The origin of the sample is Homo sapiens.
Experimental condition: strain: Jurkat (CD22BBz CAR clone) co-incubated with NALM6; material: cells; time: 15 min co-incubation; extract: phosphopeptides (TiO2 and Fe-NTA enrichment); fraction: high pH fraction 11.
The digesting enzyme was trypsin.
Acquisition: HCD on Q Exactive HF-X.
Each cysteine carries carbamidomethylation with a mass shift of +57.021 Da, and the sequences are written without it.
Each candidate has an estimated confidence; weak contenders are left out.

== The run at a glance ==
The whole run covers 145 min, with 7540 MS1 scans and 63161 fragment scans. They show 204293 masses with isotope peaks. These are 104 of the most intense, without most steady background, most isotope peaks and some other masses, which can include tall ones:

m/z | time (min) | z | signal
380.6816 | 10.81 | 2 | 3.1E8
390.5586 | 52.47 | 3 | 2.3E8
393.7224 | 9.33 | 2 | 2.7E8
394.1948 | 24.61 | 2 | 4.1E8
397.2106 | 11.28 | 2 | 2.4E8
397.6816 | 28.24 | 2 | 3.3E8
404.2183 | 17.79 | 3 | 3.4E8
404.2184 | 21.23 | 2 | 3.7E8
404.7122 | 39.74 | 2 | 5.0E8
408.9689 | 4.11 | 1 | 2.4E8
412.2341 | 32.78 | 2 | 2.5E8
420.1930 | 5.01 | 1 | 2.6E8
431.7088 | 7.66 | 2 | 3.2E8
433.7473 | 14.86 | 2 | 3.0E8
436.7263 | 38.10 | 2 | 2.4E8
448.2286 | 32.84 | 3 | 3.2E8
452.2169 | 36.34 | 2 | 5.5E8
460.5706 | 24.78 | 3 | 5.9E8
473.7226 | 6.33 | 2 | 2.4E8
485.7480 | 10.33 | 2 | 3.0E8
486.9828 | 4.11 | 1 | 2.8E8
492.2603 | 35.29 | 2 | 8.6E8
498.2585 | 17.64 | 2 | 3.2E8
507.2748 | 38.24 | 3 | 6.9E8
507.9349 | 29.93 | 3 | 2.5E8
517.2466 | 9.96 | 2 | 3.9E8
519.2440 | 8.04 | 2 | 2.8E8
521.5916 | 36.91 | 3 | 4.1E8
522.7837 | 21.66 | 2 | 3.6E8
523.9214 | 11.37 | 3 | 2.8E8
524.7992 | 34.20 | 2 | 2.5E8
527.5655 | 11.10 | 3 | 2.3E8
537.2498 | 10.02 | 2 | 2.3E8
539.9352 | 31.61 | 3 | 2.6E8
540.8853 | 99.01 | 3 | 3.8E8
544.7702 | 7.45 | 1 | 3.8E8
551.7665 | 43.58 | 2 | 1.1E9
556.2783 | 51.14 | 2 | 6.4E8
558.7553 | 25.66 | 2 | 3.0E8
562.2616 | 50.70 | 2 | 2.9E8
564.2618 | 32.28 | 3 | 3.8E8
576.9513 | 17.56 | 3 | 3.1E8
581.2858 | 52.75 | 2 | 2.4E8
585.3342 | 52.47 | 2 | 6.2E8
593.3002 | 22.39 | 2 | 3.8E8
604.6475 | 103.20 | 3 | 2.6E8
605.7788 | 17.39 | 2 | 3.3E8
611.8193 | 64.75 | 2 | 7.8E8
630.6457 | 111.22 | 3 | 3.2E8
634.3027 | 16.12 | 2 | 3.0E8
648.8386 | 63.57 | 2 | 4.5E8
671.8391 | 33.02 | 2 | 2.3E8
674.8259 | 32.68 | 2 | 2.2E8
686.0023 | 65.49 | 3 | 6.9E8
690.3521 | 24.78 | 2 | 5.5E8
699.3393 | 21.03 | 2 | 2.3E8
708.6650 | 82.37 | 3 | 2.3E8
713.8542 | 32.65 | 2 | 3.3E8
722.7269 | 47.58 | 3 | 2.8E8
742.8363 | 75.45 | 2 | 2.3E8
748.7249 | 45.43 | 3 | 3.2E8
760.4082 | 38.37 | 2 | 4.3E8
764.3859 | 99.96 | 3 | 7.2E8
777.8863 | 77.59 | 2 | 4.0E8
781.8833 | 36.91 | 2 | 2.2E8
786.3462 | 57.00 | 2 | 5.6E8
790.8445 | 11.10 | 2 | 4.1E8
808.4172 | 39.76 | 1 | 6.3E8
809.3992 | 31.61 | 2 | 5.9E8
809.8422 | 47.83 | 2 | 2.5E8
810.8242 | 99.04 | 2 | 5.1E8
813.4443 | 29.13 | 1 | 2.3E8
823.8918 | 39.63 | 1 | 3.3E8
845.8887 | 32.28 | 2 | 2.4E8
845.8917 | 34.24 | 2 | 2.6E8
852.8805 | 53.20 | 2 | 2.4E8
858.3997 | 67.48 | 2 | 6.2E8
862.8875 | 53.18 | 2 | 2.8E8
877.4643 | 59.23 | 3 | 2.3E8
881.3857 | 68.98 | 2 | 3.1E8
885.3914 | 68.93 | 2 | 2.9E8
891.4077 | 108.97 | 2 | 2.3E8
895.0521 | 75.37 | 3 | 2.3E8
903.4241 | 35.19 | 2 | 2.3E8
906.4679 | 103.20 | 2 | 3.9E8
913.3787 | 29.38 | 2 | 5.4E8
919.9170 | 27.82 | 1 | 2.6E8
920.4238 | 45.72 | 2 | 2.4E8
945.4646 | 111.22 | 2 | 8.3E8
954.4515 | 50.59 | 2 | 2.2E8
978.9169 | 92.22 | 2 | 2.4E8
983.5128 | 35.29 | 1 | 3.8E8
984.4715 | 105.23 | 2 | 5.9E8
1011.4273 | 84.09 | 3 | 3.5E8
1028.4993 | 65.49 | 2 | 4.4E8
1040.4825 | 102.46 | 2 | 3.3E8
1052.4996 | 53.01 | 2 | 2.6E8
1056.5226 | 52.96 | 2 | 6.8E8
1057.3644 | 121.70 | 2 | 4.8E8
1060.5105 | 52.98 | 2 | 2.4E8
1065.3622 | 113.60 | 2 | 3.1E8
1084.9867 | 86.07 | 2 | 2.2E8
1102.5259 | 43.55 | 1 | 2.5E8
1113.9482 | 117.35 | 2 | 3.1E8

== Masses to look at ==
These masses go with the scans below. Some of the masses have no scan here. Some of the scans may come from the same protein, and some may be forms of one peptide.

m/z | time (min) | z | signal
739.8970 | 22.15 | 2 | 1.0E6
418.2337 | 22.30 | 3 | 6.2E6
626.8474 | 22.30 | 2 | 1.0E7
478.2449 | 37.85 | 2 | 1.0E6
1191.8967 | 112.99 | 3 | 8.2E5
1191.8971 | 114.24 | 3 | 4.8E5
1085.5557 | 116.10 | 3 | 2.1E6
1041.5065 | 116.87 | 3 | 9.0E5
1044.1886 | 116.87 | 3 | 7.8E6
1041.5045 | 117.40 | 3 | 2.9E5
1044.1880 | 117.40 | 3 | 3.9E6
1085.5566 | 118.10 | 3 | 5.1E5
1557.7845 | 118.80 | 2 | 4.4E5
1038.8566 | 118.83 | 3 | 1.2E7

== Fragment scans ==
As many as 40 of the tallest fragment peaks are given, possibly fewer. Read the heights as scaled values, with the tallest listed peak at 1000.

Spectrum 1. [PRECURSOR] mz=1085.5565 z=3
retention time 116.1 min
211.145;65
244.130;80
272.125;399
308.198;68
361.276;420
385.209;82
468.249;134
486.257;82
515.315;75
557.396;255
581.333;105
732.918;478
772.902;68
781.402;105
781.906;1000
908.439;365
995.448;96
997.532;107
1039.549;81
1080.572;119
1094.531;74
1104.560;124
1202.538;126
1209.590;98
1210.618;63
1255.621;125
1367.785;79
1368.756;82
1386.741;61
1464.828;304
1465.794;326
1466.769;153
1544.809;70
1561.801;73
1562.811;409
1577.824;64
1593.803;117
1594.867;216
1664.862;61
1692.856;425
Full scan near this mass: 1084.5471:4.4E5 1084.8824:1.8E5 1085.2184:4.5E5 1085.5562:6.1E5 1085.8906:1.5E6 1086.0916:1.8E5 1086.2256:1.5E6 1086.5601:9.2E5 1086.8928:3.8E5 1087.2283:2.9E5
Assigned peaks:
361.276	y3
557.396	y5
1039.549	y9
1255.621	y11
1562.811	y14
781.906	y14²⁺
272.125	b3
385.209	b4
486.257	b5
997.532	b10
1593.803	b15
1692.856	b16
1367.785	y13-H3PO4
1464.828	y14-H3PO4
1544.809	y14-H2O
732.918	y14-H3PO4²⁺
772.902	y14-H2O²⁺
1386.741	y26-H3PO4²⁺
1561.801	y29-NH3²⁺
468.249	b5-H2O
581.333	b6-H2O
1080.572	b11-H3PO4
1594.867	b16-H3PO4
244.130	a3
1664.862	a16
211.145	internal PL
308.198	internal PPL
515.315	internal PAK[Label:2H(4)]DV
Peptide call: DGVLTLANNVT[Phospho]PAK[Label:2H(4)]DVPPLSETEAT[Phospho]PVPIK[Label:2H(4)] [0.75]; else DGVLTLANNVT[Phospho]PAK[Label:2H(4)]DVPPLSET[Phospho]EATPVPIK[Label:2H(4)] [0.10]
The fragments leave the site open.
Source protein: Microtubule-associated protein 4 (MAP4, P27816)

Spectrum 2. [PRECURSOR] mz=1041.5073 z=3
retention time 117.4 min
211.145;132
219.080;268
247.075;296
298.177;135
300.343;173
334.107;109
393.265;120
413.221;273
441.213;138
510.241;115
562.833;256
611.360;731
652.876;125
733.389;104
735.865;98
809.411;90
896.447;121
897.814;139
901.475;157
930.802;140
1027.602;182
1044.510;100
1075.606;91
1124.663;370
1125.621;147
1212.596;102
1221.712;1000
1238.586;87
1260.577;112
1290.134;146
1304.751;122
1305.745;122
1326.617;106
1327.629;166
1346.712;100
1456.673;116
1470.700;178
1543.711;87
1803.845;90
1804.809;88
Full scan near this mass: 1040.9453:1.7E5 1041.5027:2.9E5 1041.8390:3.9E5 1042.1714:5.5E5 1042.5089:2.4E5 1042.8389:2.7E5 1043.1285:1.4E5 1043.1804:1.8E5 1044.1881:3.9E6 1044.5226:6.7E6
Assigned peaks:
1027.602	y9
1124.663	y10
562.833	y10²⁺
1221.712	y11
611.360	y11²⁺
901.475	y16²⁺
1290.134	y23²⁺
247.075	b2
334.107	b3
1304.751	y12-H3PO4
652.876	y12-H3PO4²⁺
1326.617	b25-H3PO4²⁺
219.080	a2
211.145	internal PL
298.177	internal SPL
1305.745	y12-H3PO4 isotope
Peptide call: DMSPLSETEM[Oxidation]ALGKDVT[Phospho]PPPETEVVLIK [0.85]
Source protein: Microtubule-associated protein 4 (MAP4, P27816)

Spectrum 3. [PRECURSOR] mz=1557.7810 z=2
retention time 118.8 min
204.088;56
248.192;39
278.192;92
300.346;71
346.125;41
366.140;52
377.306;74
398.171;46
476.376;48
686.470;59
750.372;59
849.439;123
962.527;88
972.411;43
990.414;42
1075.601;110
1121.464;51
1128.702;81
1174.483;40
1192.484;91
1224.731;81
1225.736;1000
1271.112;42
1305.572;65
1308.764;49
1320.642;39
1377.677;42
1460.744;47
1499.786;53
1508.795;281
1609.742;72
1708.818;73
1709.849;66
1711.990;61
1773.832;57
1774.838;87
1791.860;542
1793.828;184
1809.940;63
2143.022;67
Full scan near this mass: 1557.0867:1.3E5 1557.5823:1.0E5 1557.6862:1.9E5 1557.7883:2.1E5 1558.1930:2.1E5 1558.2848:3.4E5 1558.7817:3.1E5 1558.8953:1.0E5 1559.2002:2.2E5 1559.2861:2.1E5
Assigned peaks:
377.306	y3
476.376	y4
1128.702	y10
1225.736	y11
990.414	b9
1121.464	b10
1192.484	b11
1305.572	b12
1609.742	b15
1708.818	b16
686.470	y6-H2O
1308.764	y12-H3PO4
1711.990	y16-H3PO4
972.411	b9-H2O
1174.483	b11-H2O
1791.860	b17-H3PO4
1271.112	b24-H3PO4²⁺
1320.642	b25-H3PO4²⁺
1508.795	parent-H3PO4²⁺
Peptide call: DMSPLSETEMALGK[Label:2H(4)]DVT[Phospho]PPPETEVVLIK[Label:2H(4)] [0.90]
Source protein: Microtubule-associated protein 4 (MAP4, P27816)

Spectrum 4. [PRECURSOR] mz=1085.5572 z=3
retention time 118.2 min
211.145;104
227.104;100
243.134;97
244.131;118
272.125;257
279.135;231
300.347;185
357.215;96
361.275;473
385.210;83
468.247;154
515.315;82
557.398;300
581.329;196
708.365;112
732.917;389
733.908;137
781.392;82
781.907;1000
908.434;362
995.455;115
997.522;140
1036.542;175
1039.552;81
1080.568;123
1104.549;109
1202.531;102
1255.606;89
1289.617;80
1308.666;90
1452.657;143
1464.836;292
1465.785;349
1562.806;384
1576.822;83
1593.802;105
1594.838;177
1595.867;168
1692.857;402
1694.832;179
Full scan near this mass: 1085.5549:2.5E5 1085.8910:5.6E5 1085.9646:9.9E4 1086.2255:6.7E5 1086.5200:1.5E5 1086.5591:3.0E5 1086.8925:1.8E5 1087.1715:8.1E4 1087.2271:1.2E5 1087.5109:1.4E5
Assigned peaks:
361.275	y3
557.398	y5
1255.606	y11
1562.806	y14
781.907	y14²⁺
272.125	b3
385.210	b4
1593.802	b15
1692.857	b16
1464.836	y14-H3PO4
732.917	y14-H3PO4²⁺
468.247	b5-H2O
581.329	b6-H2O
1080.568	b11-H3PO4
244.131	a3
357.215	a4
211.145	internal PL
515.315	internal PAK[Label:2H(4)]DV
Peptide call: DGVLTLANNVT[Phospho]PAK[Label:2H(4)]DVPPLSETEAT[Phospho]PVPIK[Label:2H(4)] [0.70]; else DGVLTLANNVT[Phospho]PAK[Label:2H(4)]DVPPLSET[Phospho]EATPVPIK[Label:2H(4)] [0.10]
The fragments leave the site open.
Source protein: Microtubule-associated protein 4 (MAP4, P27816), if the peptide is right

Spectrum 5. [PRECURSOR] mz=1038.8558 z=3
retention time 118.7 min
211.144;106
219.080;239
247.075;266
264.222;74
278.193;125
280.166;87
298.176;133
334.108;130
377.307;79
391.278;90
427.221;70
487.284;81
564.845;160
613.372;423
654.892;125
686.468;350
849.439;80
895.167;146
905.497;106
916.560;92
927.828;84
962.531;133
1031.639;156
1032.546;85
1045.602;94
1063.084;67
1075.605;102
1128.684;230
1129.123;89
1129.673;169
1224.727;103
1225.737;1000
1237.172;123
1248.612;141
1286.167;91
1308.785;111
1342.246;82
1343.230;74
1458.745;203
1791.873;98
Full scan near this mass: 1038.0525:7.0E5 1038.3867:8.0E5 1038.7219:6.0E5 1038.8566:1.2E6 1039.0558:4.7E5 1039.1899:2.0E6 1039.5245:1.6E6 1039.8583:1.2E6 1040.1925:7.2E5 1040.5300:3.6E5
Same neutral mass as scan 3, at another charge and at about the same time. Recurring here: that scan's y3, y10 and y11.
Assigned peaks:
264.222	y2
377.307	y3
1031.639	y9
1128.684	y10
564.845	y10²⁺
1225.737	y11
613.372	y11²⁺
905.497	y16²⁺
1063.084	y19²⁺
1286.167	y23²⁺
927.828	y25³⁺
247.075	b2
334.108	b3
916.560	y8-H2O
1308.785	y12-H3PO4
654.892	y12-H3PO4²⁺
1237.172	y23-H3PO4²⁺
1342.246	y25-H3PO4²⁺
219.080	a2
211.144	internal PL
280.166	internal SPL-H2O
298.176	internal SPL
427.221	internal PLSE
Peptide call: DMSPLSETEMALGK[Label:2H(4)]DVT[Phospho]PPPETEVVLIK[Label:2H(4)] [0.90]
Source protein: Microtubule-associated protein 4 (MAP4, P27816)

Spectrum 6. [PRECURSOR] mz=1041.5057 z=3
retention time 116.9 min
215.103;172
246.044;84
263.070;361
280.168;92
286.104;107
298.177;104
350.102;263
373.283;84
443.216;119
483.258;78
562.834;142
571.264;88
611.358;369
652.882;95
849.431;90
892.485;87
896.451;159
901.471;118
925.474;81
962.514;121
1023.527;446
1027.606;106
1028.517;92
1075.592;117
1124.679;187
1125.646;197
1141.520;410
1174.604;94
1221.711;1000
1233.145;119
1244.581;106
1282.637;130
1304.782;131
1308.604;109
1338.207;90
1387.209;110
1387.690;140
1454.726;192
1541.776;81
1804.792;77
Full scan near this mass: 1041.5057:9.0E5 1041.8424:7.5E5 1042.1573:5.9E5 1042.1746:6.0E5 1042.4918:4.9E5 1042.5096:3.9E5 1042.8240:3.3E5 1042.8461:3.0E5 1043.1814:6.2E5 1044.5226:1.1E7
Same precursor as scan 2. A modification may sit on another residue here, which would move the fragments between the two sites. Shared peaks include that scan's y9, y10²⁺, y11, y11²⁺ and y16²⁺.
Assigned peaks:
373.283	y3
1027.606	y9
562.834	y10²⁺
1221.711	y11
611.358	y11²⁺
901.471	y16²⁺
1387.209	y25²⁺
263.070	b2
350.102	b3
652.882	y12-H3PO4²⁺
1233.145	y23-H3PO4²⁺
1338.207	y25-H3PO4²⁺
286.104	b3-CH4SO
215.103	internal DV
280.168	internal SPL-H2O
298.177	internal SPL
Peptide call: DM[Oxidation]SPLSETEMALGKDVT[Phospho]PPPETEVVLIK [0.80]; else DM[Oxidation]SPLS[Phospho]ETEMALGKDVTPPPETEVVLIK [0.05]
The fragments leave the site open.
Source protein: Microtubule-associated protein 4 (MAP4, P27816)

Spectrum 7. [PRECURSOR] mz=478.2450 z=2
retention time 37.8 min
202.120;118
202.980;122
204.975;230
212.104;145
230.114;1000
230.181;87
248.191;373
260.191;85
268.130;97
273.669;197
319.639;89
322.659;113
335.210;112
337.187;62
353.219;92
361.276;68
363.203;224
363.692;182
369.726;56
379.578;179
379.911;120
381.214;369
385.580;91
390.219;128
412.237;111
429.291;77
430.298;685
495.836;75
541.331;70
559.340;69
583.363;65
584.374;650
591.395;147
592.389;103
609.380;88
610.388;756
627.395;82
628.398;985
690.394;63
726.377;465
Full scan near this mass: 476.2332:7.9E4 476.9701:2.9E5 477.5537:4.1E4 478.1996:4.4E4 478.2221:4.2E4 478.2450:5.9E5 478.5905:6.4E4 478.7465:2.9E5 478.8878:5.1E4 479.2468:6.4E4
Assigned peaks:
248.191	y2
361.276	y3
726.377	y6
363.692	y6²⁺
230.114	b2
230.181	y2-H2O
430.298	y4-H3PO4
628.398	y6-H3PO4
212.104	b2-H2O
202.120	a2
Peptide call: TQPTS[Phospho]LPK[Label:2H(4)] [0.45]
Source protein: Microtubule-associated protein 4 (MAP4, P27816), if the peptide is right

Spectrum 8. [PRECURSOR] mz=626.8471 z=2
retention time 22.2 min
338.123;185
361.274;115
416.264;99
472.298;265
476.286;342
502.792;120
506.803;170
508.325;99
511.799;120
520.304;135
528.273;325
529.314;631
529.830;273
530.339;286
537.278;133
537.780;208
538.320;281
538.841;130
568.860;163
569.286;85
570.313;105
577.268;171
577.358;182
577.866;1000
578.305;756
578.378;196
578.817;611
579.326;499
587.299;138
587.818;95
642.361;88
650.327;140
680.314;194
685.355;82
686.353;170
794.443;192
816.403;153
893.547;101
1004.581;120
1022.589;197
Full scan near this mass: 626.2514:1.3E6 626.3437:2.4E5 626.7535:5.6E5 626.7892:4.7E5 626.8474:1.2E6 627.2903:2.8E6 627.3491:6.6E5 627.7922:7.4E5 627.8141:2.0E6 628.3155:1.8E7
Assigned peaks:
361.274	y3
528.273	y4
893.547	y8-H3PO4
1022.589	y9-H3PO4
511.799	y9-H3PO4²⁺
794.443	b7-H3PO4
1004.581	b9-H3PO4
502.792	b9-H3PO4²⁺
577.866	parent-H3PO4²⁺
Peptide call: K[Label:2H(4)]ETER[Label:13C(6)]AS[Phospho]PIK[Label:2H(4)] [0.85]; else K[Label:2H(4)]ET[Phospho]ER[Label:13C(6)]ASPIK[Label:2H(4)] [0.15]
The fragments leave the site open.
Source protein: Microtubule-associated protein 4 (MAP4, P27816)

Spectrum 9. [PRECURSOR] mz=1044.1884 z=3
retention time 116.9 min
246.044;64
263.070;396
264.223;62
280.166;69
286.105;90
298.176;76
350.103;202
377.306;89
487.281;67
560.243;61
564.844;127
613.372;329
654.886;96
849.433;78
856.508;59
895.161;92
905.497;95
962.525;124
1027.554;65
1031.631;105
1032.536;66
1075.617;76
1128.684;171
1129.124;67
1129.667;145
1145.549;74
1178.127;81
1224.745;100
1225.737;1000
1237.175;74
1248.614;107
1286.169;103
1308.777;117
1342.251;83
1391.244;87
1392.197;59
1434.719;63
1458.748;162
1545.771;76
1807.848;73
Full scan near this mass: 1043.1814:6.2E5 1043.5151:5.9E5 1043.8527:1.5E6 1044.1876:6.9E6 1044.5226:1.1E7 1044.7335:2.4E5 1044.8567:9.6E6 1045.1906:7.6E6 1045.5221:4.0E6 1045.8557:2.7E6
Compared with scan 3, the neutral mass is about 16.00 Da heavier. Shared peaks include that scan's y3, y10 and y11.
Assigned peaks:
264.223	y2
377.306	y3
1031.631	y9
1128.684	y10
564.844	y10²⁺
1225.737	y11
613.372	y11²⁺
905.497	y16²⁺
1178.127	y21²⁺
1286.169	y23²⁺
263.070	b2
350.103	b3
560.243	b5
1308.777	y12-H3PO4
654.886	y12-H3PO4²⁺
856.508	y16-H3PO4²⁺
1237.175	y23-H3PO4²⁺
1342.251	y25-H3PO4²⁺
286.105	b3-CH4SO
1807.848	b17-H3PO4
280.166	internal SPL-H2O
298.176	internal SPL
Peptide call: DM[Oxidation]SPLSETEMALGK[Label:2H(4)]DVT[Phospho]PPPETEVVLIK[Label:2H(4)] [0.90]
Source protein: Microtubule-associated protein 4 (MAP4, P27816)

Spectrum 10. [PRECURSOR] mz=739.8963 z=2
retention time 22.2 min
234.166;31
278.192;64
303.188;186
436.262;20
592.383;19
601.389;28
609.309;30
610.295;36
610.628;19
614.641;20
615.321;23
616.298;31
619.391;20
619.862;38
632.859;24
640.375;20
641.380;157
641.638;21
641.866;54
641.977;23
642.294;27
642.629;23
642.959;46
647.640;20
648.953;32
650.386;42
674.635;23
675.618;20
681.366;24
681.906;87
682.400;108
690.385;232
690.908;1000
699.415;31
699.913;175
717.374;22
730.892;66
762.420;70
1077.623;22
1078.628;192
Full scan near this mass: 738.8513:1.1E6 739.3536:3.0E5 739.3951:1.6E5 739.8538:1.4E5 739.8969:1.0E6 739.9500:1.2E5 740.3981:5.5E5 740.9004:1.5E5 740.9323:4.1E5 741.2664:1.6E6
Assigned peaks:
436.262	y4
762.420	y8
1078.628	y11
234.166	b2
717.374	b6
303.188	b3-H3PO4
619.391	b6-H3PO4
690.908	parent-H3PO4²⁺
730.892	parent-H2O²⁺
Peptide call: R[Label:13C(6)]AS[Phospho]PSK[Label:2H(4)]PASAPASR[Label:13C(6)] [0.60]
Source protein: Microtubule-associated protein 4 (MAP4, P27816), if the peptide is right

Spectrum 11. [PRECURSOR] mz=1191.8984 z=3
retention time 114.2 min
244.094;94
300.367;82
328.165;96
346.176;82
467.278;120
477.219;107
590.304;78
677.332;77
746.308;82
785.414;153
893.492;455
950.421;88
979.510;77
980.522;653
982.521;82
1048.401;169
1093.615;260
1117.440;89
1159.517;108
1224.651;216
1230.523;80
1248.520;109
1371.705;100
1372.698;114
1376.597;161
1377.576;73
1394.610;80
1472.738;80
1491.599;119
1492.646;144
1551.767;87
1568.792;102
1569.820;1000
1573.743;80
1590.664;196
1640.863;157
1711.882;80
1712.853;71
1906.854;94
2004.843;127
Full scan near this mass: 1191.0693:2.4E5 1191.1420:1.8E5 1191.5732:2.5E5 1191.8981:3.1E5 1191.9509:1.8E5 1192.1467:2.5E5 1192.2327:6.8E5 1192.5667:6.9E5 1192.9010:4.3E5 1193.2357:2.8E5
Assigned peaks:
467.278	y5
893.492	y9
980.522	y10
1093.615	y11
1224.651	y12
1371.705	y13
1472.738	y14
1569.820	y15
785.414	y15²⁺
1640.863	y16
1711.882	y17
1048.401	b9
1248.520	b11
1376.597	b12
1491.599	b13
746.308	b13²⁺
1590.664	b14
2004.843	b19
950.421	b9-H3PO4
1117.440	b10-H2O
1230.523	b11-H2O
1906.854	b19-H3PO4
244.094	internal QD
328.165	internal PTF-H2O
346.176	internal PTF
477.219	internal PTFM
590.304	internal PTFMI
677.332	internal PTFMIS
1372.698	y13 isotope
Peptide call: GISEDS[Phospho]HLESLQDVGQSAAPTFMISPETVTGTGK[Label:2H(4)] [0.50]; else GIS[Phospho]EDSHLESLQDVGQSAAPTFMISPETVTGTGK[Label:2H(4)] [0.40]
The fragments leave the site open.
Source protein: Microtubule-associated protein 4 (MAP4, P27816)

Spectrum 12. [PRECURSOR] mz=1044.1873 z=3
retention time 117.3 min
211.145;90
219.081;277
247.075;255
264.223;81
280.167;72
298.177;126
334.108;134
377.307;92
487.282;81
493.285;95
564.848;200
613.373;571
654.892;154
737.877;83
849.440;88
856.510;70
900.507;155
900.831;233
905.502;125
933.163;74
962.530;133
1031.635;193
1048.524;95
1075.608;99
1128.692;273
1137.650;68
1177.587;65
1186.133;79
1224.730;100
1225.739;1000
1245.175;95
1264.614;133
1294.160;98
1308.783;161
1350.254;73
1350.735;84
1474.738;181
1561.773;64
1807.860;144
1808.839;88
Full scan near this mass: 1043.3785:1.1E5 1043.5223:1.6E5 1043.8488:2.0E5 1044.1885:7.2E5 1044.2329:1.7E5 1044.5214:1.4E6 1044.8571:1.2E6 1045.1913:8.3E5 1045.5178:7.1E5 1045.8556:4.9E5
Same precursor as scan 9 and at about the same time. A modification may sit on another residue here, which would move the fragments between the two sites. Shared peaks include that scan's y2, y3, y9, y10, y10²⁺, y11, y11²⁺ and y16²⁺.
Assigned peaks:
264.223	y2
377.307	y3
1031.635	y9
1128.692	y10
564.848	y10²⁺
1225.739	y11
613.373	y11²⁺
905.502	y16²⁺
1186.133	y21²⁺
1294.160	y23²⁺
933.163	y25³⁺
247.075	b2
334.108	b3
1308.783	y12-H3PO4
654.892	y12-H3PO4²⁺
856.510	y16-H3PO4²⁺
1245.175	y23-H3PO4²⁺
1350.254	y25-H3PO4²⁺
1807.860	b17-H3PO4
219.081	a2
211.145	internal PL
280.167	internal SPL-H2O
298.177	internal SPL
Peptide call: DMSPLSETEM[Oxidation]ALGK[Label:2H(4)]DVT[Phospho]PPPETEVVLIK[Label:2H(4)] [0.90]
Source protein: Microtubule-associated protein 4 (MAP4, P27816)

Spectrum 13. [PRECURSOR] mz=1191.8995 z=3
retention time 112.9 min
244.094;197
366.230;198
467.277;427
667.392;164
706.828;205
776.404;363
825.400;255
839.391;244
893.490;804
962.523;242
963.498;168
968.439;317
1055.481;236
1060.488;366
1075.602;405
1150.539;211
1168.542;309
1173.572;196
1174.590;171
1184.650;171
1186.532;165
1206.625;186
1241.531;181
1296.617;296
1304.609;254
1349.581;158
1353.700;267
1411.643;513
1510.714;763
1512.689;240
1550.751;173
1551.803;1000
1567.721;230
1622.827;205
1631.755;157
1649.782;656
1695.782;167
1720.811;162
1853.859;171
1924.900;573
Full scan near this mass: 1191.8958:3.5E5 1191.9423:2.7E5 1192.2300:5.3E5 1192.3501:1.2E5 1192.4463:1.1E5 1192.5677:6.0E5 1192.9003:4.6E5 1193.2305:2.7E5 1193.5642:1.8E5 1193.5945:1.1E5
Assigned peaks:
366.230	y4
467.277	y5
667.392	y7
893.490	y9
1060.488	y10
1173.572	y11
1304.609	y12
1649.782	y15
825.400	y15²⁺
1720.811	y16
839.391	b8
968.439	b9
1055.481	b10
1168.542	b11
1296.617	b12
1411.643	b13
1510.714	b14
1567.721	b15
1695.782	b16
1853.859	b18
1924.900	b19
962.523	y10-H3PO4
1075.602	y11-H3PO4
1206.625	y12-H3PO4
1353.700	y13-H3PO4
1551.803	y15-H3PO4
1631.755	y15-H2O
776.404	y15-H3PO4²⁺
1622.827	y16-H3PO4
1150.539	b11-H2O
244.094	internal QD
Peptide call: GISEDSHLESLQDVGQSAAPTFMIS[Phospho]PETVTGTGK[Label:2H(4)] [0.99]
Source protein: Microtubule-associated protein 4 (MAP4, P27816)

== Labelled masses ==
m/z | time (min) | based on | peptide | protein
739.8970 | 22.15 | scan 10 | R[Label:13C(6)]AS[Phospho]PSK[Label:2H(4)]PASAPASR[Label:13C(6)] (uncertain) | MAP4, if the peptide is right
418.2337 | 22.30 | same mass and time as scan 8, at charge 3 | K[Label:2H(4)]ETER[Label:13C(6)]AS[Phospho]PIK[Label:2H(4)] (site uncertain) | MAP4
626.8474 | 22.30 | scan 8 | K[Label:2H(4)]ETER[Label:13C(6)]AS[Phospho]PIK[Label:2H(4)] (site uncertain) | MAP4
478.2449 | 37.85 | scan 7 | TQPTS[Phospho]LPK[Label:2H(4)] (only a guess) | MAP4, if the peptide is right
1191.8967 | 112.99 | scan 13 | GISEDSHLESLQDVGQSAAPTFMIS[Phospho]PETVTGTGK[Label:2H(4)] | MAP4
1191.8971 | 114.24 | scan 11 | GISEDS[Phospho]HLESLQDVGQSAAPTFMISPETVTGTGK[Label:2H(4)] (site uncertain) | MAP4
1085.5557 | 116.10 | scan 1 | DGVLTLANNVT[Phospho]PAK[Label:2H(4)]DVPPLSETEAT[Phospho]PVPIK[Label:2H(4)] (site uncertain) | MAP4
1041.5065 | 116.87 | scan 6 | DM[Oxidation]SPLSETEMALGKDVT[Phospho]PPPETEVVLIK (site uncertain) | MAP4
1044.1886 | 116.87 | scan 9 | DM[Oxidation]SPLSETEMALGK[Label:2H(4)]DVT[Phospho]PPPETEVVLIK[Label:2H(4)] | MAP4
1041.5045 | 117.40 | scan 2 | DMSPLSETEM[Oxidation]ALGKDVT[Phospho]PPPETEVVLIK | MAP4
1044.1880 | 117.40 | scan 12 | DMSPLSETEM[Oxidation]ALGK[Label:2H(4)]DVT[Phospho]PPPETEVVLIK[Label:2H(4)] | MAP4
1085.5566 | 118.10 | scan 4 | DGVLTLANNVT[Phospho]PAK[Label:2H(4)]DVPPLSETEAT[Phospho]PVPIK[Label:2H(4)] (uncertain) | MAP4, if the peptide is right
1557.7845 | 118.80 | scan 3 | DMSPLSETEMALGK[Label:2H(4)]DVT[Phospho]PPPETEVVLIK[Label:2H(4)] | MAP4
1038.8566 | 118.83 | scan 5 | DMSPLSETEMALGK[Label:2H(4)]DVT[Phospho]PPPETEVVLIK[Label:2H(4)] | MAP4

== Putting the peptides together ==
- Scans 1, 2, 3, 5, 6, 8, 9, 11, 12 and 13: 4 peptides of Microtubule-associated protein 4 (MAP4, P27816). These scans cover residues 352-361, 505-532, 561-590 and 600-633 of its 1152 residues. Scans 4, 7 and 10 may belong here too.